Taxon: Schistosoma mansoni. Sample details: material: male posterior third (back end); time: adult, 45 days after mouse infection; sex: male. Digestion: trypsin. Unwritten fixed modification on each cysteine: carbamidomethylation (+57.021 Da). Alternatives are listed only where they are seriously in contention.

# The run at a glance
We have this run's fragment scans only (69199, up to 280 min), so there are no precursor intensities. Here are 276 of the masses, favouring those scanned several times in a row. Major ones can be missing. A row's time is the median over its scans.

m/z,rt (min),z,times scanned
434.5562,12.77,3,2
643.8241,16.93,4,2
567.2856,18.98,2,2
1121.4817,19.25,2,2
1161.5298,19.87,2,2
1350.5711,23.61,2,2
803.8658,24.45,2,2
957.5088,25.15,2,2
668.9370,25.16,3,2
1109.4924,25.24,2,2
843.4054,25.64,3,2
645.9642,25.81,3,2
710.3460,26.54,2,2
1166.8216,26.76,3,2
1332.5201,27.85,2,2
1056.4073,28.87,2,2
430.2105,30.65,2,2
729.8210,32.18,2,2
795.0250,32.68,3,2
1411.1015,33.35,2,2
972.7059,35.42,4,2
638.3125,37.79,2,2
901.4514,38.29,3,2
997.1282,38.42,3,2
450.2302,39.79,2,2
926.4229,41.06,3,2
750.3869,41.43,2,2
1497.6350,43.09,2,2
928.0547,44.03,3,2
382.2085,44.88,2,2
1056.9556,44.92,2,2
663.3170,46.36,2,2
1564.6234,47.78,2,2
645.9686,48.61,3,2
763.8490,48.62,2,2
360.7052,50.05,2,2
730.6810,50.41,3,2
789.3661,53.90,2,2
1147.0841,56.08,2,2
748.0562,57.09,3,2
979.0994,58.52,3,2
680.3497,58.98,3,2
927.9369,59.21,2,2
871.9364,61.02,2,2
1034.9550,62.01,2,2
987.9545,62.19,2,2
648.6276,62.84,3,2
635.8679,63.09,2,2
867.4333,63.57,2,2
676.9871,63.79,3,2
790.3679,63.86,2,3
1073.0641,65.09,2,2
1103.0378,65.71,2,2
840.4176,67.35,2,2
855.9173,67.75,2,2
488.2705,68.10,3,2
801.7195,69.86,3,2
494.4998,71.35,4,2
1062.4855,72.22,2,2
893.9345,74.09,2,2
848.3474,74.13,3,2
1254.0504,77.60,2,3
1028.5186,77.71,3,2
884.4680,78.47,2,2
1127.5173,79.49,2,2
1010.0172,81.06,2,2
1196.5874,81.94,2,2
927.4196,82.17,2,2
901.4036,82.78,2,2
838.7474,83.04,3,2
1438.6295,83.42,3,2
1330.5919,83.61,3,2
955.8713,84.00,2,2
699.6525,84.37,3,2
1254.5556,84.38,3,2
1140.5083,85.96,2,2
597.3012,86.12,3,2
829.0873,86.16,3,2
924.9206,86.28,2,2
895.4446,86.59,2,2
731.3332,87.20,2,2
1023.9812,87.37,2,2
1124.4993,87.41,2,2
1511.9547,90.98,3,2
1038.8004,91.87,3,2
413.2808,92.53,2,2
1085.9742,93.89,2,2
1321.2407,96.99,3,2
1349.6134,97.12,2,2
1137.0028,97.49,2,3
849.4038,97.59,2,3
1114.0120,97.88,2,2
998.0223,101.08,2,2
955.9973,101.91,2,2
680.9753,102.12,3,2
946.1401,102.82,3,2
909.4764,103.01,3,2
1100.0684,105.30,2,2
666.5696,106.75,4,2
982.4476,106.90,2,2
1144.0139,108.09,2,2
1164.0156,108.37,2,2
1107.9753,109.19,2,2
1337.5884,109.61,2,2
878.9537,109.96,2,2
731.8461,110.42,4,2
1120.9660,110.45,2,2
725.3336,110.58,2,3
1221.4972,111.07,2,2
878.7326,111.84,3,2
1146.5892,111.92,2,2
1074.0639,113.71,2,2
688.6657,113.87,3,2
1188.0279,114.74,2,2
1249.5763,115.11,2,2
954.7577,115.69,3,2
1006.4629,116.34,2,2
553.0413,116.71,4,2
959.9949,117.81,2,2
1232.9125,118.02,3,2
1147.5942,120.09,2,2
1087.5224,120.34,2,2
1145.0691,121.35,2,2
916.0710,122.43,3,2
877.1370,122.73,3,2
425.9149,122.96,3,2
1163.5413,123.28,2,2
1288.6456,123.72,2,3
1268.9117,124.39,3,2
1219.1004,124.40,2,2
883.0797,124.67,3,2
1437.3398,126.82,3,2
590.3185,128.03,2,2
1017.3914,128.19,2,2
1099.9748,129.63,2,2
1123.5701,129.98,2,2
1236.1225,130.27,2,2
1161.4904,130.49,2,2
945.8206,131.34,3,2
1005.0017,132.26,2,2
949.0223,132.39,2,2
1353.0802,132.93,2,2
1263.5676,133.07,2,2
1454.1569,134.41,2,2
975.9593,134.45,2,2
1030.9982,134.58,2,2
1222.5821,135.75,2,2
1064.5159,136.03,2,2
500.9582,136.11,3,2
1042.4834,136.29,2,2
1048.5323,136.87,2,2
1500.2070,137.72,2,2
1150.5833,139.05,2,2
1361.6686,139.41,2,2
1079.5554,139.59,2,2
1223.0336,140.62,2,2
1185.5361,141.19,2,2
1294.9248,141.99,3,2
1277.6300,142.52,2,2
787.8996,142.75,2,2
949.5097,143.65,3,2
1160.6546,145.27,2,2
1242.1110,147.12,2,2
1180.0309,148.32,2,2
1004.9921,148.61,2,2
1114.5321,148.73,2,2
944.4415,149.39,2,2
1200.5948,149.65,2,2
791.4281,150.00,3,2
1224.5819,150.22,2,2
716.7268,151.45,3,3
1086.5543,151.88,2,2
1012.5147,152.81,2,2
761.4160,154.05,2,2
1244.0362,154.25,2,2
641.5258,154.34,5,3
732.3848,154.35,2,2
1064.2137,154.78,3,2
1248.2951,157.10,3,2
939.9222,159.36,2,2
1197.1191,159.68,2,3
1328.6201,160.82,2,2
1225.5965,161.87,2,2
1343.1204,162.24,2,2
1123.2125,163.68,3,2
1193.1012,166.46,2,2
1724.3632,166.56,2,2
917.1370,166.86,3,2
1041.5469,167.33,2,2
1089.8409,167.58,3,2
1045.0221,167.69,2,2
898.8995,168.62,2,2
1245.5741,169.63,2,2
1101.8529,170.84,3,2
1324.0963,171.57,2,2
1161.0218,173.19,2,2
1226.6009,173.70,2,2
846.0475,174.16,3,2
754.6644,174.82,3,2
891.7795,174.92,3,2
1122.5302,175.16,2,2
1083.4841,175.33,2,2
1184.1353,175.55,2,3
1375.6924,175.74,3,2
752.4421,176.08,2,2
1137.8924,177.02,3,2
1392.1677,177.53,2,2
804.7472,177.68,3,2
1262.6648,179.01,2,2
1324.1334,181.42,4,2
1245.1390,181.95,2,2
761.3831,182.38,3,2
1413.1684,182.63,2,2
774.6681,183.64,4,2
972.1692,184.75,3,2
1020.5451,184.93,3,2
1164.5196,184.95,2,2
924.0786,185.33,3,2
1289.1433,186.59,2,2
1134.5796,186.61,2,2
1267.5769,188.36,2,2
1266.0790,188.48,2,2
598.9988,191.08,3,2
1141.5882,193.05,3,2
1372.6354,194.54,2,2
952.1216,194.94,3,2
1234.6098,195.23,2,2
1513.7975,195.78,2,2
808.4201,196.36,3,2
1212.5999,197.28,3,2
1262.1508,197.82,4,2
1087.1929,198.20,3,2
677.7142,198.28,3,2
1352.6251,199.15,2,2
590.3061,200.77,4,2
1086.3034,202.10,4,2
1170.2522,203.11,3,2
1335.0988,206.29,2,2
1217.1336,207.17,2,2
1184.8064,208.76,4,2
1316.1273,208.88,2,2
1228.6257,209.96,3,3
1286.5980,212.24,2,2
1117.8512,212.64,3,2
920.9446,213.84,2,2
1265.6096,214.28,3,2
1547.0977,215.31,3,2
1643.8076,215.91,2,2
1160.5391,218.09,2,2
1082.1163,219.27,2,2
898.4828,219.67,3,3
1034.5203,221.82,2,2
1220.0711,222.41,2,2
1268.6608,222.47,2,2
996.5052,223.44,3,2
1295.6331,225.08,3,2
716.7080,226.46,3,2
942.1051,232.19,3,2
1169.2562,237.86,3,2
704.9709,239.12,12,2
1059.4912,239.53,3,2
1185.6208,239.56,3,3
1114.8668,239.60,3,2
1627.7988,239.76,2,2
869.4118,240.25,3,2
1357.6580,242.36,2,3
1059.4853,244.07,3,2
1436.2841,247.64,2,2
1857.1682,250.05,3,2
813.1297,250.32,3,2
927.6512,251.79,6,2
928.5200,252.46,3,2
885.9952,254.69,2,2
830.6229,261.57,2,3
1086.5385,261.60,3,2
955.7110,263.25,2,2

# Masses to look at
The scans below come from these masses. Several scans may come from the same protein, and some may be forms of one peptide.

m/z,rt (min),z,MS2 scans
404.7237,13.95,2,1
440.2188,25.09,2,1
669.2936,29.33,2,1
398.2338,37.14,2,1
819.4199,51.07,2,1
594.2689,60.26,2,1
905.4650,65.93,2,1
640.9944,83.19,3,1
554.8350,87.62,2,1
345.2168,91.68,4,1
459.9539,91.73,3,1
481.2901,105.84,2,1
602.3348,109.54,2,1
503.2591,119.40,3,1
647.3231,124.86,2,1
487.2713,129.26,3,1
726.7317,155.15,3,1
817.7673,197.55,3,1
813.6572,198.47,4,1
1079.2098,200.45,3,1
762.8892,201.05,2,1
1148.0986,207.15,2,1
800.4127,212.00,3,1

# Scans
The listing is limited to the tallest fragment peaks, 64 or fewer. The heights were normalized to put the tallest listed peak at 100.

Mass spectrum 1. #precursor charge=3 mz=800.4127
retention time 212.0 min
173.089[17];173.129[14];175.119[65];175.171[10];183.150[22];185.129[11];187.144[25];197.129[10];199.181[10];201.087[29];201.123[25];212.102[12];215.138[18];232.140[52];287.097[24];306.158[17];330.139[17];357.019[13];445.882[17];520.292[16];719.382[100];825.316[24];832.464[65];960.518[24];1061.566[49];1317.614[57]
Peptide matches:
- LASYGVSEAEFAITQLAQTIMR - 0.90
From: SPFH domain / Band 7 family protein, putative (A0A3Q0KHL1)
Fragment assignments:
173.089[17] int EA-CO;173.129[14] ?;175.119[65] y1+;175.171[10] ?;183.150[22] ?;185.129[11] b2+;187.144[25] int IT-CO;197.129[10] int IT-H2O;199.181[10] ?;201.087[29] int EA;201.123[25] ?;212.102[12] ?;215.138[18] int IT;232.140[52] ?;287.097[24] ?;306.158[17] y2+;330.139[17] ?;357.019[13] ?;445.882[17] ?;520.292[16] y4+;719.382[100] y6+;825.316[24] ?;832.464[65] y7+;960.518[24] y8+;1061.566[49] y9+;1317.614[57] ?

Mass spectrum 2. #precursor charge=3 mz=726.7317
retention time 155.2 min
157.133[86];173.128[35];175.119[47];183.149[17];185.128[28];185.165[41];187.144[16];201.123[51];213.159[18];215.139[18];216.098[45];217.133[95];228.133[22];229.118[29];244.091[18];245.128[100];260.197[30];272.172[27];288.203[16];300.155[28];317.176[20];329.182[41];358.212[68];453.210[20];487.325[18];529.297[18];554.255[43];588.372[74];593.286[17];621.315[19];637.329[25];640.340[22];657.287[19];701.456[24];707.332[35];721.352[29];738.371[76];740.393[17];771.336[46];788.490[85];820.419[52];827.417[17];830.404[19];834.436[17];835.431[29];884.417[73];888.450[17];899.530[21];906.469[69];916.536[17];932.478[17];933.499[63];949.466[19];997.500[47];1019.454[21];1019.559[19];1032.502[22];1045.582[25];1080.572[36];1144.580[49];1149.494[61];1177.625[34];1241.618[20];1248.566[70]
Peptide matches:
- AIDLSHTPALNEQSITNLLK - 0.99
From: F-box domain-containing protein (A0A5K4EXT5)
Fragment assignments:
157.133[86] a2+;173.128[35] ?;175.119[47] ?;183.149[17] ?;185.128[28] b2+;185.165[41] ?;187.144[16] y3++;201.123[51] ?;213.159[18] ?;215.139[18] ?;216.098[45] ?;217.133[95] ?;228.133[22] ?;229.118[29] ?;244.091[18] ?;245.128[100] ?;260.197[30] y2+;272.172[27] ?;288.203[16] ?;300.155[28] b3+;317.176[20] ?;329.182[41] int QSI;358.212[68] ?;453.210[20] int DLSH;487.325[18] y4+;529.297[18] ?;554.255[43] ?;588.372[74] y5+;593.286[17] ?;621.315[19] ?;637.329[25] b6+;640.340[22] ?;657.287[19] ?;701.456[24] y6+;707.332[35] ?;721.352[29] ?;738.371[76] b7+;740.393[17] ?;771.336[46] ?;788.490[85] y7+;820.419[52] ?;827.417[17] ?;830.404[19] ?;834.436[17] ?;835.431[29] b8+;884.417[73] ?;888.450[17] b9-H2O+;899.530[21] y8-NH3+;906.469[69] b9+;916.536[17] y8+;932.478[17] ?;933.499[63] ?;949.466[19] ?;997.500[47] ?;1019.454[21] ?;1019.559[19] b10+;1032.502[22] ?;1045.582[25] y9+;1080.572[36] ?;1144.580[49] ?;1149.494[61] ?;1177.625[34] ?;1241.618[20] ?;1248.566[70] ?
Probably mixed in: VLPFLLNTDM(+15.99)FK (2+), giving 213.16 is b2+; 657.29 is y5+; 771.34 is y6+; 884.42 is y7+; 997.50 is y8+; 1241.62 is y10+

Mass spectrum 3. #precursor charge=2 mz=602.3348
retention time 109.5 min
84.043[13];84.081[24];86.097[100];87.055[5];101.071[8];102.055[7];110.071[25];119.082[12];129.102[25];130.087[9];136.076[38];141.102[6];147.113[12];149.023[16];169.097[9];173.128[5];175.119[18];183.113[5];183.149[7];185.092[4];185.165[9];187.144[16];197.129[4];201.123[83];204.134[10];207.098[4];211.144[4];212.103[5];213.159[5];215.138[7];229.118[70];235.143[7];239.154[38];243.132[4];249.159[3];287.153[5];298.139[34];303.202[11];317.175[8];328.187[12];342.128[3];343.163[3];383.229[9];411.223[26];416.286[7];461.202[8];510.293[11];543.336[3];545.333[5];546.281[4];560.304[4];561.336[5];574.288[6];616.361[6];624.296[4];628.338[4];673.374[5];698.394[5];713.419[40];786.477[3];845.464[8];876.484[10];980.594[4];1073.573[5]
Peptide matches:
- DLVYPAEIVGK - 0.99
From: 40S ribosomal protein S7 (G4VDK2)
Fragment assignments:
84.043[13] ?;84.081[24] imm K-NH3;86.097[100] imm L/I;87.055[5] ?;101.071[8] ?;102.055[7] imm E;110.071[25] ?;119.082[12] ?;129.102[25] y1-H2O+;130.087[9] y1-NH3+;136.076[38] imm Y;141.102[6] int PA-CO;147.113[12] y1+;149.023[16] ?;169.097[9] int PA;173.128[5] ?;175.119[18] ?;183.113[5] ?;183.149[7] ?;185.092[4] ?;185.165[9] int LV-CO;187.144[16] ?;197.129[4] ?;201.123[83] a2+;204.134[10] y2+;207.098[4] ?;211.144[4] ?;212.103[5] ?;213.159[5] int LV;215.138[7] int EI-CO;229.118[70] b2+;235.143[7] ?;239.154[38] ?;243.132[4] int EI;249.159[3] ?;287.153[5] ?;298.139[34] int PAE;303.202[11] y3+;317.175[8] ?;328.187[12] b3+;342.128[3] ?;343.163[3] ?;383.229[9] ?;411.223[26] int PAEI;416.286[7] y4+;461.202[8] int YPAE;510.293[11] int PAEIV;543.336[3] ?;545.333[5] y5+;546.281[4] ?;560.304[4] ?;561.336[5] ?;574.288[6] ?;616.361[6] y6+;624.296[4] ?;628.338[4] ?;673.374[5] ?;698.394[5] ?;713.419[40] y7+;786.477[3] ?;845.464[8] ?;876.484[10] y8+;980.594[4] ?;1073.573[5] ?

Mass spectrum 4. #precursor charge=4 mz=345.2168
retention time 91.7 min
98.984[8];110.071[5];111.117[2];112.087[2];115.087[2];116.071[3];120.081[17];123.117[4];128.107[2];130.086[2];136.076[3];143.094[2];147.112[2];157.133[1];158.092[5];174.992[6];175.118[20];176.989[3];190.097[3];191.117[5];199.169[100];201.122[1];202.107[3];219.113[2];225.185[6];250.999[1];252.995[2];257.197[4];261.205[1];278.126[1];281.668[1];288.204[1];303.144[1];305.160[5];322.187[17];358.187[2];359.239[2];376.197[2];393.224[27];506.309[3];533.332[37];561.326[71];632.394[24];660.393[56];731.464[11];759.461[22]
Peptide matches:
- LRGPHVVLLAFR - 0.99
From: 40S ribosomal protein S7 (G4VDK2)
Fragment assignments:
98.984[8] ?;110.071[5] imm H;111.117[2] ?;112.087[2] imm R-NH3;115.087[2] ?;116.071[3] ?;120.081[17] imm F;123.117[4] ?;128.107[2] ?;130.086[2] ?;136.076[3] ?;143.094[2] ?;147.112[2] ?;157.133[1] ?;158.092[5] y1-NH3+;174.992[6] ?;175.118[20] y1+;176.989[3] ?;190.097[3] ?;191.117[5] int AF-CO;199.169[100] ?;201.122[1] ?;202.107[3] ?;219.113[2] int AF;225.185[6] ?;250.999[1] ?;252.995[2] ?;257.197[4] ?;261.205[1] ?;278.126[1] ?;281.668[1] ?;288.204[1] ?;303.144[1] ?;305.160[5] y2-NH3+;322.187[17] y2+;358.187[2] ?;359.239[2] ?;376.197[2] y3-NH3+;393.224[27] y3+;506.309[3] y4+;533.332[37] a5+;561.326[71] b5+;632.394[24] a6+;660.393[56] b6+;731.464[11] a7+;759.461[22] b7+

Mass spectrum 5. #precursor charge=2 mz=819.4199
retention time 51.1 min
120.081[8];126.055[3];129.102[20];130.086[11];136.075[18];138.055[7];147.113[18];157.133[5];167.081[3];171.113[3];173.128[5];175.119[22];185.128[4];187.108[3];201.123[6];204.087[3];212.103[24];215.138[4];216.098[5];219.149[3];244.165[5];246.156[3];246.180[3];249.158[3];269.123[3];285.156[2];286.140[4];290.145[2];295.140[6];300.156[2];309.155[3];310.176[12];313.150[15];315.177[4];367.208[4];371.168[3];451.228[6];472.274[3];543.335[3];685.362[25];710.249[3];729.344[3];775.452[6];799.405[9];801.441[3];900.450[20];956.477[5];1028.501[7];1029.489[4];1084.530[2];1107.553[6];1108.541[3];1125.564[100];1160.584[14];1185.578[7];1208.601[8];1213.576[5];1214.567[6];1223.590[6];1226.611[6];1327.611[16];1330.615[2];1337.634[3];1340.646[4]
Peptide matches:
- LSPNTPQTNPNAIDR - 0.90
From: Ubiquitin carboxyl-terminal hydrolase 7 (A0A3Q0KIU5)
Fragment assignments:
120.081[8] ?;126.055[3] ?;129.102[20] ?;130.086[11] ?;136.075[18] ?;138.055[7] ?;147.113[18] ?;157.133[5] int AI-CO;167.081[3] ?;171.113[3] ?;173.128[5] a2+;175.119[22] y1+;185.128[4] int AI;187.108[3] ?;201.123[6] b2+;204.087[3] ?;212.103[24] int PN;215.138[4] ?;216.098[5] int NT;219.149[3] ?;244.165[5] ?;246.156[3] ?;246.180[3] ?;249.158[3] ?;269.123[3] ?;285.156[2] ?;286.140[4] ?;290.145[2] y2+;295.140[6] int PNT-H2O;300.156[2] int AID;309.155[3] ?;310.176[12] ?;313.150[15] int PNT;315.177[4] ?;367.208[4] ?;371.168[3] ?;451.228[6] ?;472.274[3] ?;543.335[3] ?;685.362[25] y6+;710.249[3] ?;729.344[3] ?;775.452[6] ?;799.405[9] y7+;801.441[3] ?;900.450[20] y8+;956.477[5] ?;1028.501[7] y9+;1029.489[4] ?;1084.530[2] ?;1107.553[6] y10-H2O+;1108.541[3] y10-NH3+;1125.564[100] y10+;1160.584[14] ?;1185.578[7] ?;1208.601[8] y11-H2O+;1213.576[5] ?;1214.567[6] ?;1223.590[6] ?;1226.611[6] y11+;1327.611[16] ?;1330.615[2] ?;1337.634[3] ?;1340.646[4] y12+

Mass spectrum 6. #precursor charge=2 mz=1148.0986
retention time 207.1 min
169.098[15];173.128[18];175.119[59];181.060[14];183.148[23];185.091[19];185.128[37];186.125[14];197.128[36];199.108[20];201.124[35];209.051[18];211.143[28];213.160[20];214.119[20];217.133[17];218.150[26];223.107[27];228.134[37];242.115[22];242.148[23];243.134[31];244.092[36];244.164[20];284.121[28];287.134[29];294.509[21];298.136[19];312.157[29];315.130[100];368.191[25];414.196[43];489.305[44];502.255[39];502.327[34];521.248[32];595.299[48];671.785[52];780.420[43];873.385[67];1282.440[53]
Peptide matches:
- GADAVQLTVAEQYIEAFSALAK - 0.60
From: SPFH domain / Band 7 family protein, putative (A0A3Q0KHL1), if the peptide is right
Fragment assignments:
169.098[15] ?;173.128[18] ?;175.119[59] ?;181.060[14] ?;183.148[23] ?;185.091[19] ?;185.128[37] ?;186.125[14] ?;197.128[36] ?;199.108[20] ?;201.124[35] y2-NH3+;209.051[18] ?;211.143[28] ?;213.160[20] ?;214.119[20] ?;217.133[17] ?;218.150[26] y2+;223.107[27] ?;228.134[37] ?;242.115[22] ?;242.148[23] ?;243.134[31] ?;244.092[36] b3+;244.164[20] ?;284.121[28] ?;287.134[29] a4+;294.509[21] ?;298.136[19] ?;312.157[29] ?;315.130[100] b4+;368.191[25] ?;414.196[43] b5+;489.305[44] y5+;502.255[39] ?;502.327[34] ?;521.248[32] ?;595.299[48] ?;671.785[52] ?;780.420[43] ?;873.385[67] ?;1282.440[53] ?

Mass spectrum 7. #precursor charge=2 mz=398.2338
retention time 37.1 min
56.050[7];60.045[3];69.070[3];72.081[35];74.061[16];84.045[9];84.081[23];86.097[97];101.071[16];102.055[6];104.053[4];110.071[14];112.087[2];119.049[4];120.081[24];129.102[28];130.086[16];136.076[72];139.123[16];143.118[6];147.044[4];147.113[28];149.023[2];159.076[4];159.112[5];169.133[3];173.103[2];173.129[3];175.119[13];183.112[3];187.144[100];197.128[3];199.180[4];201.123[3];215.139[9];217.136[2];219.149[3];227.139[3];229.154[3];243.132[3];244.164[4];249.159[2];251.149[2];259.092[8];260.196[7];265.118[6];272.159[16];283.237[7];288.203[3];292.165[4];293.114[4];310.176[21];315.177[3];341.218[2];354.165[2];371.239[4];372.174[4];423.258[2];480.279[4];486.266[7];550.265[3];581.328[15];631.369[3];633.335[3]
Peptide matches:
- TITGLYK - 0.99
From: 40S ribosomal protein S7 (G4VDK2)
Fragment assignments:
56.050[7] ?;60.045[3] ?;69.070[3] ?;72.081[35] ?;74.061[16] a1+;84.045[9] ?;84.081[23] imm K-NH3;86.097[97] imm L/I;101.071[16] ?;102.055[6] ?;104.053[4] ?;110.071[14] ?;112.087[2] ?;119.049[4] ?;120.081[24] ?;129.102[28] y1-H2O+;130.086[16] y1-NH3+;136.076[72] imm Y;139.123[16] ?;143.118[6] ?;147.044[4] ?;147.113[28] y1+;149.023[2] ?;159.076[4] int TG;159.112[5] ?;169.133[3] ?;173.103[2] ?;173.129[3] ?;175.119[13] ?;183.112[3] ?;187.144[100] a2+;197.128[3] b2-H2O+;199.180[4] ?;201.123[3] ?;215.139[9] b2+;217.136[2] ?;219.149[3] ?;227.139[3] ?;229.154[3] ?;243.132[3] ?;244.164[4] ?;249.159[2] ?;251.149[2] ?;259.092[8] ?;260.196[7] ?;265.118[6] ?;272.159[16] int ITG;283.237[7] ?;288.203[3] ?;292.165[4] y2-H2O+;293.114[4] ?;310.176[21] y2+;315.177[3] ?;341.218[2] ?;354.165[2] ?;371.239[4] ?;372.174[4] ?;423.258[2] y3+;480.279[4] y4+;486.266[7] ?;550.265[3] ?;581.328[15] y5+;631.369[3] ?;633.335[3] ?

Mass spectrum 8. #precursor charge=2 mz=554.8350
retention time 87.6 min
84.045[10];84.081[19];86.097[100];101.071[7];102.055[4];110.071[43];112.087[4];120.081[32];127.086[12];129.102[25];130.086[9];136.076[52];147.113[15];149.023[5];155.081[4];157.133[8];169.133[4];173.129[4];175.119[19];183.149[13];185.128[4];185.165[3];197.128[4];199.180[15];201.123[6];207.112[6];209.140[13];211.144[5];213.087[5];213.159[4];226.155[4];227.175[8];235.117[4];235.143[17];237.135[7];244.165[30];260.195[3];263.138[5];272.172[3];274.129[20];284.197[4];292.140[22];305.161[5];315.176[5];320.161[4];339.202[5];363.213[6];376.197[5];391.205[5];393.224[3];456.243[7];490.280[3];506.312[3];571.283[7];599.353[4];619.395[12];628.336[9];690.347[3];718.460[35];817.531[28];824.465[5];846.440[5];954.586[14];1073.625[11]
Relative to scan 4, this peptide measures about 269.18 Da lighter. Shared peaks include that scan's y1+, y3+ and y4+. Shifted by that mass: that scan's b5+ to 292.14 (b3+ here), b6+ to 391.21 (b4+ here), b7+ to 490.28 (b5+ here).
Peptide matches:
- GPHVVLLAFR - 0.99
From: 40S ribosomal protein S7 (G4VDK2)
Fragment assignments:
84.045[10] ?;84.081[19] ?;86.097[100] imm L/I;101.071[7] ?;102.055[4] ?;110.071[43] imm H;112.087[4] imm R-NH3;120.081[32] imm F;127.086[12] a2+;129.102[25] ?;130.086[9] ?;136.076[52] ?;147.113[15] ?;149.023[5] ?;155.081[4] b2+;157.133[8] int LA-CO;169.133[4] ?;173.129[4] ?;175.119[19] y1+;183.149[13] ?;185.128[4] int LA;185.165[3] int VL-CO;197.128[4] ?;199.180[15] int LL-CO;201.123[6] ?;207.112[6] ?;209.140[13] int HV-CO;211.144[5] ?;213.087[5] ?;213.159[4] int VL;226.155[4] ?;227.175[8] int LL;235.117[4] int PH;235.143[17] ?;237.135[7] int HV;244.165[30] ?;260.195[3] ?;263.138[5] ?;272.172[3] ?;274.129[20] b3-H2O+;284.197[4] ?;292.140[22] b3+;305.161[5] y2-NH3+;315.176[5] ?;320.161[4] ?;339.202[5] ?;363.213[6] a4+;376.197[5] y3-NH3+;391.205[5] b4+;393.224[3] y3+;456.243[7] ?;490.280[3] b5+;506.312[3] y4+;571.283[7] ?;599.353[4] ?;619.395[12] y5+;628.336[9] ?;690.347[3] ?;718.460[35] y6+;817.531[28] y7+;824.465[5] ?;846.440[5] ?;954.586[14] y8+;1073.625[11] ?

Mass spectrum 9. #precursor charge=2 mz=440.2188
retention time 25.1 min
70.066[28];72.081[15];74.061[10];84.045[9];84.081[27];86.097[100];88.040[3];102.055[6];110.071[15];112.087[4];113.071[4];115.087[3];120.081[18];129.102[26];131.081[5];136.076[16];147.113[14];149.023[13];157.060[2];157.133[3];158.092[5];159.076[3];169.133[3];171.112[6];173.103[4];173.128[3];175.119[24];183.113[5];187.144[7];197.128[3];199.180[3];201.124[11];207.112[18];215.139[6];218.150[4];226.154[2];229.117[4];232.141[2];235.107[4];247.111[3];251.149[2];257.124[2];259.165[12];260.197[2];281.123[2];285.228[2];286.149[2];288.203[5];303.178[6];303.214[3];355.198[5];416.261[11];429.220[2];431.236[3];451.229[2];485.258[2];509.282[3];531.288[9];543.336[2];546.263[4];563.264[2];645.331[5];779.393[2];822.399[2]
Peptide matches:
- SFVDQAGR - 0.99
From: 26S proteasome subunit P28-related (G4VKD5)
Fragment assignments:
70.066[28] ?;72.081[15] imm V;74.061[10] ?;84.045[9] imm Q-NH3;84.081[27] ?;86.097[100] ?;88.040[3] imm D;102.055[6] ?;110.071[15] ?;112.087[4] imm R-NH3;113.071[4] ?;115.087[3] ?;120.081[18] imm F;129.102[26] ?;131.081[5] ?;136.076[16] ?;147.113[14] ?;149.023[13] ?;157.060[2] ?;157.133[3] ?;158.092[5] y1-NH3+;159.076[3] ?;169.133[3] ?;171.112[6] ?;173.103[4] ?;173.128[3] ?;175.119[24] y1+;183.113[5] ?;187.144[7] ?;197.128[3] ?;199.180[3] ?;201.124[11] ?;207.112[18] a2+;215.139[6] ?;218.150[4] ?;226.154[2] ?;229.117[4] ?;232.141[2] y2+;235.107[4] b2+;247.111[3] ?;251.149[2] ?;257.124[2] ?;259.165[12] ?;260.197[2] ?;281.123[2] ?;285.228[2] ?;286.149[2] y3-NH3+;288.203[5] ?;303.178[6] y3+;303.214[3] ?;355.198[5] ?;416.261[11] ?;429.220[2] ?;431.236[3] y4+;451.229[2] ?;485.258[2] ?;509.282[3] ?;531.288[9] ?;543.336[2] ?;546.263[4] y5+;563.264[2] ?;645.331[5] y6+;779.393[2] ?;822.399[2] ?

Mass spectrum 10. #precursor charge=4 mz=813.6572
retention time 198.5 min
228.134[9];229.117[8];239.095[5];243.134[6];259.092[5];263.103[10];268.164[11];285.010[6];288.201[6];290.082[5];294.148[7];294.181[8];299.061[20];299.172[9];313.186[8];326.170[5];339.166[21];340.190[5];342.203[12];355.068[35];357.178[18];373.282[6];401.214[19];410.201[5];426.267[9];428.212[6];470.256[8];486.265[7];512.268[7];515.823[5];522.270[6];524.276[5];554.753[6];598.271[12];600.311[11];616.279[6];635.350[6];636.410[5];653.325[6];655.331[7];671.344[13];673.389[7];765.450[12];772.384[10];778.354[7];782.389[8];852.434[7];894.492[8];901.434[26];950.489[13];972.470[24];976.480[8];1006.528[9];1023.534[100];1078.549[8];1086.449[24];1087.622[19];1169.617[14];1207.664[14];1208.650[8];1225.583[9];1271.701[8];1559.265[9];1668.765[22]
Peptide matches:
- KPVTPLEEEIAQAIIDLQIHDDWSDTM(+15.99)K - 0.90
From: 40S ribosomal protein S7 (G4VDK2)
Fragment assignments:
228.134[9] ?;229.117[8] ?;239.095[5] ?;243.134[6] ?;259.092[5] ?;263.103[10] ?;268.164[11] ?;285.010[6] ?;288.201[6] ?;290.082[5] ?;294.148[7] y2+;294.181[8] ?;299.061[20] ?;299.172[9] ?;313.186[8] int IAQ;326.170[5] ?;339.166[21] ?;340.190[5] ?;342.203[12] int IID;355.068[35] ?;357.178[18] int DLQ;373.282[6] ?;401.214[19] ?;410.201[5] ?;426.267[9] b4+;428.212[6] ?;470.256[8] ?;486.265[7] ?;512.268[7] b9++;515.823[5] ?;522.270[6] ?;524.276[5] ?;554.753[6] ?;598.271[12] int PLEEE;600.311[11] ?;616.279[6] ?;635.350[6] ?;636.410[5] b6+;653.325[6] ?;655.331[7] ?;671.344[13] ?;673.389[7] ?;765.450[12] b7+;772.384[10] ?;778.354[7] ?;782.389[8] ?;852.434[7] ?;894.492[8] b8+;901.434[26] ?;950.489[13] ?;972.470[24] ?;976.480[8] y25+++;1006.528[9] b9-NH3+;1023.534[100] b9+;1078.549[8] ?;1086.449[24] y9-CH4SO+;1087.622[19] ?;1169.617[14] ?;1207.664[14] b11+;1208.650[8] ?;1225.583[9] ?;1271.701[8] ?;1559.265[9] ?;1668.765[22] ?

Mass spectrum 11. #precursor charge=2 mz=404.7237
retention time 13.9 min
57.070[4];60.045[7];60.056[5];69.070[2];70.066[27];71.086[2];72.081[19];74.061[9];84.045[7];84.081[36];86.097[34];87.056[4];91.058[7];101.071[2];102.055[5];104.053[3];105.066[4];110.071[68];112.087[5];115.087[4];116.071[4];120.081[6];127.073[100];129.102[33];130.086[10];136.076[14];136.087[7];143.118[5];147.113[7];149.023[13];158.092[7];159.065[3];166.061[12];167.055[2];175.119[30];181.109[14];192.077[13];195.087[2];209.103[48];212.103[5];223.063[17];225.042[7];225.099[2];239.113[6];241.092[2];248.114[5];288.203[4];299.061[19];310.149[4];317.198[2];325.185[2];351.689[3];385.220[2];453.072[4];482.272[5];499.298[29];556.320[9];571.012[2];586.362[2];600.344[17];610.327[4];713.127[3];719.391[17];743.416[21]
Peptide matches:
- AHTPNLR - 0.98
From: F-box domain-containing protein (A0A5K4EXT5)
Fragment assignments:
57.070[4] ?;60.045[7] ?;60.056[5] ?;69.070[2] ?;70.066[27] imm P;71.086[2] ?;72.081[19] ?;74.061[9] imm T;84.045[7] ?;84.081[36] ?;86.097[34] imm L/I;87.056[4] imm N;91.058[7] ?;101.071[2] ?;102.055[5] ?;104.053[3] ?;105.066[4] ?;110.071[68] imm H;112.087[5] imm R-NH3;115.087[4] ?;116.071[4] ?;120.081[6] ?;127.073[100] ?;129.102[33] ?;130.086[10] ?;136.076[14] ?;136.087[7] ?;143.118[5] ?;147.113[7] ?;149.023[13] ?;158.092[7] y1-NH3+;159.065[3] ?;166.061[12] ?;167.055[2] ?;175.119[30] y1+;181.109[14] a2+;192.077[13] ?;195.087[2] ?;209.103[48] b2+;212.103[5] ?;223.063[17] ?;225.042[7] ?;225.099[2] ?;239.113[6] ?;241.092[2] ?;248.114[5] ?;288.203[4] y2+;299.061[19] ?;310.149[4] b3+;317.198[2] ?;325.185[2] int PNL;351.689[3] ?;385.220[2] y3-NH3+;453.072[4] ?;482.272[5] y4-NH3+;499.298[29] y4+;556.320[9] ?;571.012[2] ?;586.362[2] ?;600.344[17] y5+;610.327[4] ?;713.127[3] ?;719.391[17] y6-H2O+;743.416[21] ?

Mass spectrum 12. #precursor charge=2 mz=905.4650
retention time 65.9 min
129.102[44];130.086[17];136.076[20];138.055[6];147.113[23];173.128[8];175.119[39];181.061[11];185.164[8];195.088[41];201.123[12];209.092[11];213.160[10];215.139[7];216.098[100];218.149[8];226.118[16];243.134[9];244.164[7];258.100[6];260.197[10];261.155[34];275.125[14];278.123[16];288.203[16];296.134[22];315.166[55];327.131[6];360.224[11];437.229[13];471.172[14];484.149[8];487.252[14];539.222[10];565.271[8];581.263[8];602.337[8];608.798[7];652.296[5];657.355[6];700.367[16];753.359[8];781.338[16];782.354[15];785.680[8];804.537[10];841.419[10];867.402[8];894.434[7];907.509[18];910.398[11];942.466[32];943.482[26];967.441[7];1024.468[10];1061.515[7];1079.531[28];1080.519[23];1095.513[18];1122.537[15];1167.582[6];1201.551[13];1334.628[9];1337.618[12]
Peptide matches:
- SQVLESEGHQIEIVNK - 0.90
From: SPFH domain / Band 7 family protein, putative (A0A3Q0KHL1)
Fragment assignments:
129.102[44] y1-H2O+;130.086[17] y1-NH3+;136.076[20] ?;138.055[6] ?;147.113[23] y1+;173.128[8] ?;175.119[39] ?;181.061[11] ?;185.164[8] ?;195.088[41] ?;201.123[12] ?;209.092[11] ?;213.160[10] ?;215.139[7] ?;216.098[100] b2+;218.149[8] ?;226.118[16] ?;243.134[9] ?;244.164[7] ?;258.100[6] ?;260.197[10] ?;261.155[34] y2+;275.125[14] ?;278.123[16] ?;288.203[16] ?;296.134[22] ?;315.166[55] b3+;327.131[6] ?;360.224[11] y3+;437.229[13] ?;471.172[14] ?;484.149[8] ?;487.252[14] ?;539.222[10] ?;565.271[8] ?;581.263[8] ?;602.337[8] ?;608.798[7] ?;652.296[5] ?;657.355[6] ?;700.367[16] ?;753.359[8] ?;781.338[16] ?;782.354[15] ?;785.680[8] ?;804.537[10] ?;841.419[10] ?;867.402[8] ?;894.434[7] ?;907.509[18] ?;910.398[11] ?;942.466[32] ?;943.482[26] ?;967.441[7] b9+;1024.468[10] ?;1061.515[7] ?;1079.531[28] ?;1080.519[23] ?;1095.513[18] b10+;1122.537[15] ?;1167.582[6] ?;1201.551[13] ?;1334.628[9] ?;1337.618[12] b12+

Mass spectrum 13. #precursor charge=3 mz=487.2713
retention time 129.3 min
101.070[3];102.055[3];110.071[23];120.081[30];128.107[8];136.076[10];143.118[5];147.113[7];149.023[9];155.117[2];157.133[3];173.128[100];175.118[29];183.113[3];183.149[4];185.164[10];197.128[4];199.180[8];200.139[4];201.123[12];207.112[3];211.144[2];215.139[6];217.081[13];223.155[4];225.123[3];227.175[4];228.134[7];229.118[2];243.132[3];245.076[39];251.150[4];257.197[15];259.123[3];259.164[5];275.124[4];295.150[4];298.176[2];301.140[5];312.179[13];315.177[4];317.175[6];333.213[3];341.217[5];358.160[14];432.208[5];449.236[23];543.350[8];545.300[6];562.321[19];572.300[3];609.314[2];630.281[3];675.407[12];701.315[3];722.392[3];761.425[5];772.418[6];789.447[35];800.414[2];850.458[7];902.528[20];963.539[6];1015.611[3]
Peptide matches:
- SIDELLNLIHHR - 0.99
From: F-box domain-containing protein (A0A5K4EXT5)
Fragment assignments:
101.070[3] ?;102.055[3] imm E;110.071[23] imm H;120.081[30] ?;128.107[8] ?;136.076[10] ?;143.118[5] ?;147.113[7] ?;149.023[9] ?;155.117[2] ?;157.133[3] ?;173.128[100] a2+;175.118[29] y1+;183.113[3] b2-H2O+;183.149[4] ?;185.164[10] ?;197.128[4] ?;199.180[8] int LL-CO;200.139[4] int LN-CO;201.123[12] b2+;207.112[3] ?;211.144[2] ?;215.139[6] int EL-CO;217.081[13] int DE-CO;223.155[4] int IH-CO;225.123[3] y3++;227.175[4] int LL;228.134[7] int LN;229.118[2] int ID;243.132[3] int EL;245.076[39] int DE;251.150[4] int IH;257.197[15] ?;259.123[3] ?;259.164[5] ?;275.124[4] int HH;295.150[4] y2-NH3+;298.176[2] ?;301.140[5] ?;312.179[13] y2+;315.177[4] ?;317.175[6] ?;333.213[3] ?;341.217[5] int LLN;358.160[14] int IDE;432.208[5] y3-NH3+;449.236[23] y3+;543.350[8] ?;545.300[6] y4-NH3+;562.321[19] y4+;572.300[3] ?;609.314[2] ?;630.281[3] ?;675.407[12] y5+;701.315[3] ?;722.392[3] ?;761.425[5] ?;772.418[6] y6-NH3+;789.447[35] y6+;800.414[2] ?;850.458[7] ?;902.528[20] y7+;963.539[6] ?;1015.611[3] y8+

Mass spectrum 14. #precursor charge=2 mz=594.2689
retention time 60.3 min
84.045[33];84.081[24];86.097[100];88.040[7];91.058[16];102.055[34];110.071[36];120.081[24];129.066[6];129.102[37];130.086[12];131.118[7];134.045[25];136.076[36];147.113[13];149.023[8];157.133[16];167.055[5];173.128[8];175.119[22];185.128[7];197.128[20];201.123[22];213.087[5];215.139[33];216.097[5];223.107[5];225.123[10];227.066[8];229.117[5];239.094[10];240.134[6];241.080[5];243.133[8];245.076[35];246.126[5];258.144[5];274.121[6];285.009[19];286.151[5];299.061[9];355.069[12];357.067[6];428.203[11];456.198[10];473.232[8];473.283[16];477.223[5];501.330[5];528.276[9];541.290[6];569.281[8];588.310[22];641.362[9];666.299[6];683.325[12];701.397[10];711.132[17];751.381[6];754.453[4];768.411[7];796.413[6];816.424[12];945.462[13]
Peptide matches:
- FGNHINLEED - 0.99
From: Prefoldin subunit 4 (A0A5K4F547)
Fragment assignments:
84.045[33] imm E-H2O;84.081[24] ?;86.097[100] imm L/I;88.040[7] imm D;91.058[16] ?;102.055[34] imm E;110.071[36] imm H;120.081[24] imm F;129.066[6] ?;129.102[37] ?;130.086[12] ?;131.118[7] ?;134.045[25] y1+;136.076[36] ?;147.113[13] ?;149.023[8] ?;157.133[16] ?;167.055[5] ?;173.128[8] ?;175.119[22] ?;185.128[7] ?;197.128[20] ?;201.123[22] ?;213.087[5] ?;215.139[33] ?;216.097[5] ?;223.107[5] ?;225.123[10] ?;227.066[8] ?;229.117[5] ?;239.094[10] ?;240.134[6] ?;241.080[5] ?;243.133[8] ?;245.076[35] y2-H2O+;246.126[5] ?;258.144[5] ?;274.121[6] ?;285.009[19] ?;286.151[5] ?;299.061[9] ?;355.069[12] ?;357.067[6] ?;428.203[11] a4+;456.198[10] b4+;473.232[8] ?;473.283[16] ?;477.223[5] ?;501.330[5] ?;528.276[9] ?;541.290[6] a5+;569.281[8] b5+;588.310[22] ?;641.362[9] ?;666.299[6] b6-NH3+;683.325[12] b6+;701.397[10] ?;711.132[17] ?;751.381[6] ?;754.453[4] ?;768.411[7] a7+;796.413[6] b7+;816.424[12] ?;945.462[13] ?
Probably mixed in: ELEDIDAVQR (2+), giving 175.12 is y1+; 243.13 is b2+; 473.28 is y4+; 588.31 is y5+; 701.40 is y6+; 816.42 is y7+; 945.46 is y8+

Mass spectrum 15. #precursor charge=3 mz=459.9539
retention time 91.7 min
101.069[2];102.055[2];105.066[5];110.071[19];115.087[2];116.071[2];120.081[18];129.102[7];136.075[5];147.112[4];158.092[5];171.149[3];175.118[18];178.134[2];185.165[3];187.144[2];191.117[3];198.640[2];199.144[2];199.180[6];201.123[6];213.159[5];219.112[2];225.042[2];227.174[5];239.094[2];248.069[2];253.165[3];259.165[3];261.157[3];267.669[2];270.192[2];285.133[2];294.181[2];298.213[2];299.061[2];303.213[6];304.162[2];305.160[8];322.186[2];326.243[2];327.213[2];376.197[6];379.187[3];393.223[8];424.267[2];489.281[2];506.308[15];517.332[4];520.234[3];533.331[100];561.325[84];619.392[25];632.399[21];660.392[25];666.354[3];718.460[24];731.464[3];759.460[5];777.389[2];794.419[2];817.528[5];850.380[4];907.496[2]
The same neutral mass as scan 4, at another charge and at about the same time. The peaks in common include that scan's b5+, b6+, b7+, y1+, y2+, y3+ and y4+.
Peptide matches:
- LRGPHVVLLAFR - 0.99
From: 40S ribosomal protein S7 (G4VDK2)
Fragment assignments:
101.069[2] ?;102.055[2] ?;105.066[5] ?;110.071[19] imm H;115.087[2] ?;116.071[2] ?;120.081[18] imm F;129.102[7] ?;136.075[5] ?;147.112[4] ?;158.092[5] y1-NH3+;171.149[3] int VV-CO;175.118[18] y1+;178.134[2] ?;185.165[3] int VL-CO;187.144[2] ?;191.117[3] int AF-CO;198.640[2] ?;199.144[2] int VV;199.180[6] int LL-CO;201.123[6] ?;213.159[5] int VL;219.112[2] int AF;225.042[2] ?;227.174[5] int LL;239.094[2] ?;248.069[2] ?;253.165[3] b2-NH3+;259.165[3] ?;261.157[3] ?;267.669[2] ?;270.192[2] b2+;285.133[2] ?;294.181[2] ?;298.213[2] int LLA;299.061[2] ?;303.213[6] ?;304.162[2] ?;305.160[8] y2-NH3+;322.186[2] y2+;326.243[2] int VLL;327.213[2] b3+;376.197[6] y3-NH3+;379.187[3] ?;393.223[8] y3+;424.267[2] b4+;489.281[2] y4-NH3+;506.308[15] y4+;517.332[4] ?;520.234[3] ?;533.331[100] a5+;561.325[84] b5+;619.392[25] y5+;632.399[21] a6+;660.392[25] b6+;666.354[3] ?;718.460[24] y6+;731.464[3] a7+;759.460[5] b7+;777.389[2] ?;794.419[2] ?;817.528[5] y7+;850.380[4] ?;907.496[2] ?

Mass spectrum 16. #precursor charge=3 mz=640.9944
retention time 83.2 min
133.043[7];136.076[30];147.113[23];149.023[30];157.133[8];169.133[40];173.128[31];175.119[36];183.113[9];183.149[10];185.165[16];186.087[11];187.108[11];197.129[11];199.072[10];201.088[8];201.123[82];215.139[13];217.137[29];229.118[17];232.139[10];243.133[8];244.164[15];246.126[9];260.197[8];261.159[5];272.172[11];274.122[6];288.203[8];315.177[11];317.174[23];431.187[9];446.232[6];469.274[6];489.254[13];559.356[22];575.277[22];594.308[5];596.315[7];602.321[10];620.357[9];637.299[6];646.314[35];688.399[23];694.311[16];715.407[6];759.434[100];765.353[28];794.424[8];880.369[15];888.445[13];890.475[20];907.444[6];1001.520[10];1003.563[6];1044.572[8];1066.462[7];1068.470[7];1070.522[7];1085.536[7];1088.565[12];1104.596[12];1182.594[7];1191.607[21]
Peptide matches:
- SIVDESVPSFSNASTRPK - 0.60
From: Pseudouridylate synthase 1 homolog (G4M149), if the peptide is right
Fragment assignments:
133.043[7] ?;136.076[30] ?;147.113[23] y1+;149.023[30] ?;157.133[8] ?;169.133[40] ?;173.128[31] a2+;175.119[36] ?;183.113[9] b2-H2O+;183.149[10] ?;185.165[16] ?;186.087[11] ?;187.108[11] ?;197.129[11] ?;199.072[10] ?;201.088[8] ?;201.123[82] b2+;215.139[13] ?;217.137[29] ?;229.118[17] ?;232.139[10] ?;243.133[8] ?;244.164[15] y2+;246.126[9] ?;260.197[8] ?;261.159[5] ?;272.172[11] ?;274.122[6] ?;288.203[8] ?;315.177[11] ?;317.174[23] ?;431.187[9] ?;446.232[6] ?;469.274[6] ?;489.254[13] ?;559.356[22] ?;575.277[22] ?;594.308[5] ?;596.315[7] y11++;602.321[10] ?;620.357[9] ?;637.299[6] ?;646.314[35] ?;688.399[23] ?;694.311[16] ?;715.407[6] ?;759.434[100] ?;765.353[28] ?;794.424[8] ?;880.369[15] ?;888.445[13] ?;890.475[20] ?;907.444[6] ?;1001.520[10] ?;1003.563[6] ?;1044.572[8] ?;1066.462[7] ?;1068.470[7] ?;1070.522[7] ?;1085.536[7] ?;1088.565[12] ?;1104.596[12] ?;1182.594[7] ?;1191.607[21] y11+

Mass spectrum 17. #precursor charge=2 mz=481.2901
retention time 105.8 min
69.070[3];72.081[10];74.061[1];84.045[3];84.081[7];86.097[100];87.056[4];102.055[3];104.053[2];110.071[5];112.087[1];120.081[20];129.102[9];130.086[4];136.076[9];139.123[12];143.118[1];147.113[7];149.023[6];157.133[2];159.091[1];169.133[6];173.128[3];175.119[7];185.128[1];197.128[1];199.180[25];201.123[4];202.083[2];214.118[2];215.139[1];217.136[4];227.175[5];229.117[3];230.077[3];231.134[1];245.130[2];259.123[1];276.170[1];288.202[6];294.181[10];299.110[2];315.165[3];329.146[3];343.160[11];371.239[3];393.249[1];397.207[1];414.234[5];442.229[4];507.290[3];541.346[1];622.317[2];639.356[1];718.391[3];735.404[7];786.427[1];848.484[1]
Peptide matches:
- IILDNVFK - 0.99
From: SPFH domain / Band 7 family protein, putative (A0A3Q0KHL1)
Fragment assignments:
69.070[3] ?;72.081[10] imm V;74.061[1] ?;84.045[3] ?;84.081[7] imm K-NH3;86.097[100] imm L/I;87.056[4] imm N;102.055[3] ?;104.053[2] ?;110.071[5] ?;112.087[1] ?;120.081[20] imm F;129.102[9] y1-H2O+;130.086[4] y1-NH3+;136.076[9] ?;139.123[12] ?;143.118[1] ?;147.113[7] y1+;149.023[6] ?;157.133[2] ?;159.091[1] ?;169.133[6] ?;173.128[3] ?;175.119[7] ?;185.128[1] ?;197.128[1] ?;199.180[25] a2+;201.123[4] int LD-CO;202.083[2] int DN-CO;214.118[2] int NV;215.139[1] ?;217.136[4] ?;227.175[5] b2+;229.117[3] int LD;230.077[3] int DN;231.134[1] ?;245.130[2] ?;259.123[1] ?;276.170[1] y2-H2O+;288.202[6] ?;294.181[10] y2+;299.110[2] ?;315.165[3] ?;329.146[3] int DNV;343.160[11] int LDN;371.239[3] ?;393.249[1] y3+;397.207[1] ?;414.234[5] ?;442.229[4] int LDNV;507.290[3] y4+;541.346[1] ?;622.317[2] y5+;639.356[1] ?;718.391[3] ?;735.404[7] y6+;786.427[1] ?;848.484[1] y7+

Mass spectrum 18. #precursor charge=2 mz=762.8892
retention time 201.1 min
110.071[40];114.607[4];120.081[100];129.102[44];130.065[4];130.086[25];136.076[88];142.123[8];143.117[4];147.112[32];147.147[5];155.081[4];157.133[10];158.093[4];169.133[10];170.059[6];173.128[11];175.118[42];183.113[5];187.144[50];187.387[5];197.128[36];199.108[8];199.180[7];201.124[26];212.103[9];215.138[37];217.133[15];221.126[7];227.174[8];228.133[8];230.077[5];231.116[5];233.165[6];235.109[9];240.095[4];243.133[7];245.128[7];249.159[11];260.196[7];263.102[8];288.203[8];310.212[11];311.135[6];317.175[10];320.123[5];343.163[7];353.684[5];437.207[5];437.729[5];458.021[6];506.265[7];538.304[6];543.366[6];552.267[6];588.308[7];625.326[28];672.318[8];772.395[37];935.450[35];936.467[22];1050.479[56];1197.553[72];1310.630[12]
Peptide matches:
- LTIFDYFSSYIR - 0.99
From: Ubiquitin carboxyl-terminal hydrolase 7 (A0A3Q0KIU5)
Fragment assignments:
110.071[40] ?;114.607[4] ?;120.081[100] imm F;129.102[44] ?;130.065[4] ?;130.086[25] ?;136.076[88] imm Y;142.123[8] ?;143.117[4] ?;147.112[32] ?;147.147[5] ?;155.081[4] ?;157.133[10] ?;158.093[4] y1-NH3+;169.133[10] ?;170.059[6] ?;173.128[11] ?;175.118[42] y1+;183.113[5] ?;187.144[50] a2+;187.387[5] ?;197.128[36] b2-H2O+;199.108[8] ?;199.180[7] ?;201.124[26] ?;212.103[9] ?;215.138[37] b2+;217.133[15] ?;221.126[7] ?;227.174[8] ?;228.133[8] ?;230.077[5] ?;231.116[5] ?;233.165[6] ?;235.109[9] ?;240.095[4] ?;243.133[7] ?;245.128[7] ?;249.159[11] ?;260.196[7] ?;263.102[8] int FD;288.203[8] y2+;310.212[11] b3-H2O+;311.135[6] ?;317.175[10] ?;320.123[5] ?;343.163[7] ?;353.684[5] ?;437.207[5] ?;437.729[5] ?;458.021[6] ?;506.265[7] ?;538.304[6] y4+;543.366[6] ?;552.267[6] ?;588.308[7] ?;625.326[28] y5+;672.318[8] ?;772.395[37] y6+;935.450[35] y7+;936.467[22] ?;1050.479[56] y8+;1197.553[72] y9+;1310.630[12] y10+

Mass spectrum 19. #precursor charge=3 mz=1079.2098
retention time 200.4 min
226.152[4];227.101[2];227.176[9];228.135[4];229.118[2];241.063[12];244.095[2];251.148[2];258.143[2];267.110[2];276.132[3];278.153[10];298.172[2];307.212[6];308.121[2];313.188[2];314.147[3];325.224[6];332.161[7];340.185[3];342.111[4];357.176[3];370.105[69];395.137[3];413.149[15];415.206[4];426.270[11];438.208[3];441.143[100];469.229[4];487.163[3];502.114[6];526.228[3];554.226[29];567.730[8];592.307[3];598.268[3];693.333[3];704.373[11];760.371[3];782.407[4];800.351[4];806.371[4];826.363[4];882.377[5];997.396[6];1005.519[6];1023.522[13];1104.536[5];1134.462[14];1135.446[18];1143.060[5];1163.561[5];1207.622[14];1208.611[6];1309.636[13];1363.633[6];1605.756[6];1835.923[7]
Compared with scan 10, the neutral mass is about 15.99 Da lighter. Recurring here: that scan's b4+ and b9+. Shifted by that mass: that scan's y2+ to 278.15.
Peptide matches:
- KPVTPLEEEIAQAIIDLQIHDDWSDTMK - 0.90
From: 40S ribosomal protein S7 (G4VDK2)
Fragment assignments:
226.152[4] b2+;227.101[2] ?;227.176[9] ?;228.135[4] ?;229.118[2] ?;241.063[12] ?;244.095[2] ?;251.148[2] ?;258.143[2] ?;267.110[2] ?;276.132[3] ?;278.153[10] y2+;298.172[2] ?;307.212[6] b3-H2O+;308.121[2] ?;313.188[2] ?;314.147[3] ?;325.224[6] b3+;332.161[7] ?;340.185[3] ?;342.111[4] ?;357.176[3] ?;370.105[69] ?;395.137[3] ?;413.149[15] ?;415.206[4] ?;426.270[11] b4+;438.208[3] ?;441.143[100] ?;469.229[4] ?;487.163[3] ?;502.114[6] ?;526.228[3] ?;554.226[29] ?;567.730[8] y9++;592.307[3] ?;598.268[3] ?;693.333[3] ?;704.373[11] ?;760.371[3] ?;782.407[4] ?;800.351[4] ?;806.371[4] ?;826.363[4] ?;882.377[5] y7+;997.396[6] y8+;1005.519[6] b9-H2O+;1023.522[13] b9+;1104.536[5] ?;1134.462[14] y9+;1135.446[18] ?;1143.060[5] ?;1163.561[5] ?;1207.622[14] ?;1208.611[6] ?;1309.636[13] ?;1363.633[6] ?;1605.756[6] ?;1835.923[7] ?

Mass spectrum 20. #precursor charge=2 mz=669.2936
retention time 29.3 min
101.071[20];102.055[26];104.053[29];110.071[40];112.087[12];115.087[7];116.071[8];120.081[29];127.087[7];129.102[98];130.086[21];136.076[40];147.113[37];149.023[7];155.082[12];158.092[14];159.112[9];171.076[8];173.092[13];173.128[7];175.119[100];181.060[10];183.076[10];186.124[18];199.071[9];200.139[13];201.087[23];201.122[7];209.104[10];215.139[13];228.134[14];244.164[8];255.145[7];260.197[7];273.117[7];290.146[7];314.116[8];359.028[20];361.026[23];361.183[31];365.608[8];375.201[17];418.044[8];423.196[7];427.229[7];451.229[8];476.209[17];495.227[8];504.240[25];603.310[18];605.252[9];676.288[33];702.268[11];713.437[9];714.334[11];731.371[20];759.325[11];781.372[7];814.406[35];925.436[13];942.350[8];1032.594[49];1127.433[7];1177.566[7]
Peptide matches:
- EAMQM(+15.99)QVEAER - 0.98
From: SPFH domain / Band 7 family protein, putative (A0A3Q0KHL1)
Fragment assignments:
101.071[20] imm Q;102.055[26] a1+;104.053[29] imm M;110.071[40] ?;112.087[12] imm R-NH3;115.087[7] ?;116.071[8] ?;120.081[29] ?;127.087[7] ?;129.102[98] ?;130.086[21] ?;136.076[40] ?;147.113[37] ?;149.023[7] ?;155.082[12] ?;158.092[14] y1-NH3+;159.112[9] ?;171.076[8] ?;173.092[13] a2+;173.128[7] ?;175.119[100] y1+;181.060[10] ?;183.076[10] b2-H2O+;186.124[18] ?;199.071[9] ?;200.139[13] ?;201.087[23] b2+;201.122[7] ?;209.104[10] ?;215.139[13] ?;228.134[14] ?;244.164[8] ?;255.145[7] ?;260.197[7] ?;273.117[7] ?;290.146[7] ?;314.116[8] b3-H2O+;359.028[20] ?;361.026[23] ?;361.183[31] ?;365.608[8] ?;375.201[17] y3+;418.044[8] ?;423.196[7] ?;427.229[7] ?;451.229[8] ?;476.209[17] ?;495.227[8] y8-NH3++;504.240[25] y4+;603.310[18] y5+;605.252[9] ?;676.288[33] ?;702.268[11] ?;713.437[9] ?;714.334[11] y6-NH3+;731.371[20] y6+;759.325[11] ?;781.372[7] ?;814.406[35] y7-CH4SO+;925.436[13] ?;942.350[8] ?;1032.594[49] ?;1127.433[7] ?;1177.566[7] ?

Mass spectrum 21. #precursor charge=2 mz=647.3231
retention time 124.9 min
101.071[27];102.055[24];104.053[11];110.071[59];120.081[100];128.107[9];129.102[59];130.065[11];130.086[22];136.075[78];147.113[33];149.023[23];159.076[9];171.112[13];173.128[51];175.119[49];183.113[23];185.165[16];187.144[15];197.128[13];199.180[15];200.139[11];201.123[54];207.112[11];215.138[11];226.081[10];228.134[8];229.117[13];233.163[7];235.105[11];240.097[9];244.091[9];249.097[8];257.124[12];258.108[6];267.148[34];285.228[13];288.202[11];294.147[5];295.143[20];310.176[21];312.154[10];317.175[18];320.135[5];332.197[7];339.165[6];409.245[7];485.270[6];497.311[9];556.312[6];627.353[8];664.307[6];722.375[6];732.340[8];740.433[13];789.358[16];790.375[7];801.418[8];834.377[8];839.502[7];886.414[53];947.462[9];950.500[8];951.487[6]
Peptide matches:
- FFLPGGAENWR - 0.99
From: Mannosyltransferase (G4LYS9)
Fragment assignments:
101.071[27] ?;102.055[24] imm E;104.053[11] ?;110.071[59] ?;120.081[100] imm F;128.107[9] ?;129.102[59] ?;130.065[11] ?;130.086[22] ?;136.075[78] ?;147.113[33] ?;149.023[23] ?;159.076[9] ?;171.112[13] ?;173.128[51] ?;175.119[49] y1+;183.113[23] ?;185.165[16] ?;187.144[15] ?;197.128[13] ?;199.180[15] ?;200.139[11] ?;201.123[54] ?;207.112[11] ?;215.138[11] ?;226.081[10] ?;228.134[8] ?;229.117[13] ?;233.163[7] ?;235.105[11] ?;240.097[9] int GAE-H2O;244.091[9] ?;249.097[8] ?;257.124[12] ?;258.108[6] int GAE;267.148[34] a2+;285.228[13] ?;288.202[11] ?;294.147[5] ?;295.143[20] b2+;310.176[21] ?;312.154[10] ?;317.175[18] ?;320.135[5] ?;332.197[7] ?;339.165[6] ?;409.245[7] ?;485.270[6] ?;497.311[9] ?;556.312[6] ?;627.353[8] ?;664.307[6] ?;722.375[6] ?;732.340[8] y6+;740.433[13] ?;789.358[16] y7+;790.375[7] ?;801.418[8] ?;834.377[8] ?;839.502[7] ?;886.414[53] y8+;947.462[9] ?;950.500[8] ?;951.487[6] ?

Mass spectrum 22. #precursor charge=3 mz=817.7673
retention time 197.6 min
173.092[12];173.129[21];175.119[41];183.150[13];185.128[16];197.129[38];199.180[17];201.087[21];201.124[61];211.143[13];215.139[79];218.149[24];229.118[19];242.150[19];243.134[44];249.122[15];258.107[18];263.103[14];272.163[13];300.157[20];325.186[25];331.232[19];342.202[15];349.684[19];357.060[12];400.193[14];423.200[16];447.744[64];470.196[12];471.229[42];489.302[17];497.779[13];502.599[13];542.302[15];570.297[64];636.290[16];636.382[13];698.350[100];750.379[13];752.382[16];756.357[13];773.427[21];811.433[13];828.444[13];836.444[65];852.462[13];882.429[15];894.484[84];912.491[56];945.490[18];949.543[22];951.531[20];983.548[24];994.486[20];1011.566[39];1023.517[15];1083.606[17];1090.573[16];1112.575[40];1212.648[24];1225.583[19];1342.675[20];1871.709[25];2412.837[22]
Peptide matches:
- RGADAVQLTVAEQYIEAFSALAK - 0.99
From: SPFH domain / Band 7 family protein, putative (A0A3Q0KHL1)
Fragment assignments:
173.092[12] int AE-CO;173.129[21] ?;175.119[41] ?;183.150[13] ?;185.128[16] int AL;197.129[38] int LT-H2O;199.180[17] ?;201.087[21] int AE;201.124[61] y2-NH3+;211.143[13] ?;215.139[79] int LT;218.149[24] y2+;229.118[19] ?;242.150[19] int QL;243.134[44] int IE;249.122[15] ?;258.107[18] int EQ;263.103[14] ?;272.163[13] ?;300.157[20] int VAE;325.186[25] ?;331.232[19] y3+;342.202[15] ?;349.684[19] b7++;357.060[12] ?;400.193[14] b4+;423.200[16] ?;447.744[64] b9-H2O++;470.196[12] ?;471.229[42] b5+;489.302[17] y5+;497.779[13] ?;502.599[13] ?;542.302[15] a6+;570.297[64] b6+;636.290[16] ?;636.382[13] y6+;698.350[100] b7+;750.379[13] ?;752.382[16] ?;756.357[13] ?;773.427[21] ?;811.433[13] b8+;828.444[13] ?;836.444[65] y8+;852.462[13] ?;882.429[15] ?;894.484[84] b9-H2O+;912.491[56] b9+;945.490[18] ?;949.543[22] y9+;951.531[20] ?;983.548[24] ?;994.486[20] ?;1011.566[39] b10+;1023.517[15] ?;1083.606[17] ?;1090.573[16] ?;1112.575[40] ?;1212.648[24] ?;1225.583[19] ?;1342.675[20] ?;1871.709[25] ?;2412.837[22] ?

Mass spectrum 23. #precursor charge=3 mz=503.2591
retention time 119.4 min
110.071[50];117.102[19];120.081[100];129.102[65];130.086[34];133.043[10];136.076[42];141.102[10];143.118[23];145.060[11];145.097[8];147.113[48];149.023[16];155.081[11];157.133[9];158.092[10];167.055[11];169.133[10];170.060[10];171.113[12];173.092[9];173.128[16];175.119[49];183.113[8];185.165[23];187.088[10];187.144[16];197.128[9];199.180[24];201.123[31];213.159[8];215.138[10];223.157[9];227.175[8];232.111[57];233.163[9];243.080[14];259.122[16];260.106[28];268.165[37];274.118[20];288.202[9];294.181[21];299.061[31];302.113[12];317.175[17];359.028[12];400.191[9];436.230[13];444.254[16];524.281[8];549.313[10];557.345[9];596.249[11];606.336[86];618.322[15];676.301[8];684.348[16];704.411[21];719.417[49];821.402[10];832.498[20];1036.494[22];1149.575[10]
Peptide matches:
- VCVLGASHGWFFK - 0.90
From: F-box domain-containing protein (A0A5K4EXT5)
Fragment assignments:
110.071[50] imm H;117.102[19] ?;120.081[100] imm F;129.102[65] y1-H2O+;130.086[34] y1-NH3+;133.043[10] imm C(cam);136.076[42] ?;141.102[10] ?;143.118[23] ?;145.060[11] ?;145.097[8] ?;147.113[48] y1+;149.023[16] ?;155.081[11] ?;157.133[9] ?;158.092[10] ?;167.055[11] ?;169.133[10] ?;170.060[10] ?;171.113[12] ?;173.092[9] ?;173.128[16] ?;175.119[49] ?;183.113[8] ?;185.165[23] ?;187.088[10] ?;187.144[16] ?;197.128[9] ?;199.180[24] ?;201.123[31] ?;213.159[8] ?;215.138[10] ?;223.157[9] ?;227.175[8] ?;232.111[57] a2+;233.163[9] ?;243.080[14] ?;259.122[16] ?;260.106[28] b2+;268.165[37] ?;274.118[20] ?;288.202[9] ?;294.181[21] y2+;299.061[31] ?;302.113[12] ?;317.175[17] ?;359.028[12] ?;400.191[9] ?;436.230[13] ?;444.254[16] ?;524.281[8] ?;549.313[10] ?;557.345[9] ?;596.249[11] ?;606.336[86] ?;618.322[15] ?;676.301[8] ?;684.348[16] y5+;704.411[21] ?;719.417[49] ?;821.402[10] y6+;832.498[20] ?;1036.494[22] y9+;1149.575[10] y10+

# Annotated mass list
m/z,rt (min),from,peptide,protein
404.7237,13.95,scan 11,AHTPNLR,F-box domain-containing protein (A0A5K4EXT5)
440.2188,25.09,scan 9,SFVDQAGR,26S proteasome subunit P28-related (G4VKD5)
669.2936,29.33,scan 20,EAMQM(+15.99)QVEAER,"SPFH domain / Band 7 family protein, putative (A0A3Q0KHL1)"
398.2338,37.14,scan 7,TITGLYK,40S ribosomal protein S7 (G4VDK2)
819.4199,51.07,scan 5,LSPNTPQTNPNAIDR,Ubiquitin carboxyl-terminal hydrolase 7 (A0A3Q0KIU5)
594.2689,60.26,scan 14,FGNHINLEED,Prefoldin subunit 4 (A0A5K4F547)
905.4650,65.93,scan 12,SQVLESEGHQIEIVNK,"SPFH domain / Band 7 family protein, putative (A0A3Q0KHL1)"
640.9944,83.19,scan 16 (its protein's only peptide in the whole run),SIVDESVPSFSNASTRPK (uncertain),"Pseudouridylate synthase 1 homolog (G4M149), if the peptide is right (rests on one peptide)"
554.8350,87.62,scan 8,GPHVVLLAFR,40S ribosomal protein S7 (G4VDK2)
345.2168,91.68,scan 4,LRGPHVVLLAFR,40S ribosomal protein S7 (G4VDK2)
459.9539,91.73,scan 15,LRGPHVVLLAFR,40S ribosomal protein S7 (G4VDK2)
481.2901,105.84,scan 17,IILDNVFK,"SPFH domain / Band 7 family protein, putative (A0A3Q0KHL1)"
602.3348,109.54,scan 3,DLVYPAEIVGK,40S ribosomal protein S7 (G4VDK2)
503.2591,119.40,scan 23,VCVLGASHGWFFK,F-box domain-containing protein (A0A5K4EXT5)
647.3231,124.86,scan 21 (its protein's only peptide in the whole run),FFLPGGAENWR,Mannosyltransferase (G4LYS9) (rests on one peptide)
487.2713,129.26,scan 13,SIDELLNLIHHR,F-box domain-containing protein (A0A5K4EXT5)
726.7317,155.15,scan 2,AIDLSHTPALNEQSITNLLK,F-box domain-containing protein (A0A5K4EXT5)
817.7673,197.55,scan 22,RGADAVQLTVAEQYIEAFSALAK,"SPFH domain / Band 7 family protein, putative (A0A3Q0KHL1)"
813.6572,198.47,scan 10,KPVTPLEEEIAQAIIDLQIHDDWSDTM(+15.99)K,40S ribosomal protein S7 (G4VDK2)
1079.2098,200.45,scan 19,KPVTPLEEEIAQAIIDLQIHDDWSDTMK,40S ribosomal protein S7 (G4VDK2)
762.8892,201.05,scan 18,LTIFDYFSSYIR,Ubiquitin carboxyl-terminal hydrolase 7 (A0A3Q0KIU5)
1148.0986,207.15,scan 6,GADAVQLTVAEQYIEAFSALAK (uncertain),"SPFH domain / Band 7 family protein, putative (A0A3Q0KHL1), if the peptide is right"
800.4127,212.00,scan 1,LASYGVSEAEFAITQLAQTIMR,"SPFH domain / Band 7 family protein, putative (A0A3Q0KHL1)"

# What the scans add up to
- Scans 1, 12, 17, 20 and 22: 5 peptides of SPFH domain / Band 7 family protein, putative (A0A3Q0KHL1). These scans cover residues 109-130, 136-143, 183-193, 219-234 and 264-286 of its 392 residues. Scan 6 may belong here too.
- Scans 2, 11, 13 and 23: 4 peptides of F-box domain-containing protein (A0A5K4EXT5). These scans cover residues 87-98, 211-217, 348-367 and 401-413 of its 516 residues.
- Scans 3, 4, 7, 8, 10, 15 and 19: 5 peptides of 40S ribosomal protein S7 (G4VDK2). These scans cover residues 21-48, 93-104, 138-148 and 178-184 of its 200 residues.
- Scans 5 and 18: 2 peptides of Ubiquitin carboxyl-terminal hydrolase 7 (A0A3Q0KIU5). These scans cover residues 8-22 and 925-936 of its 1412 residues.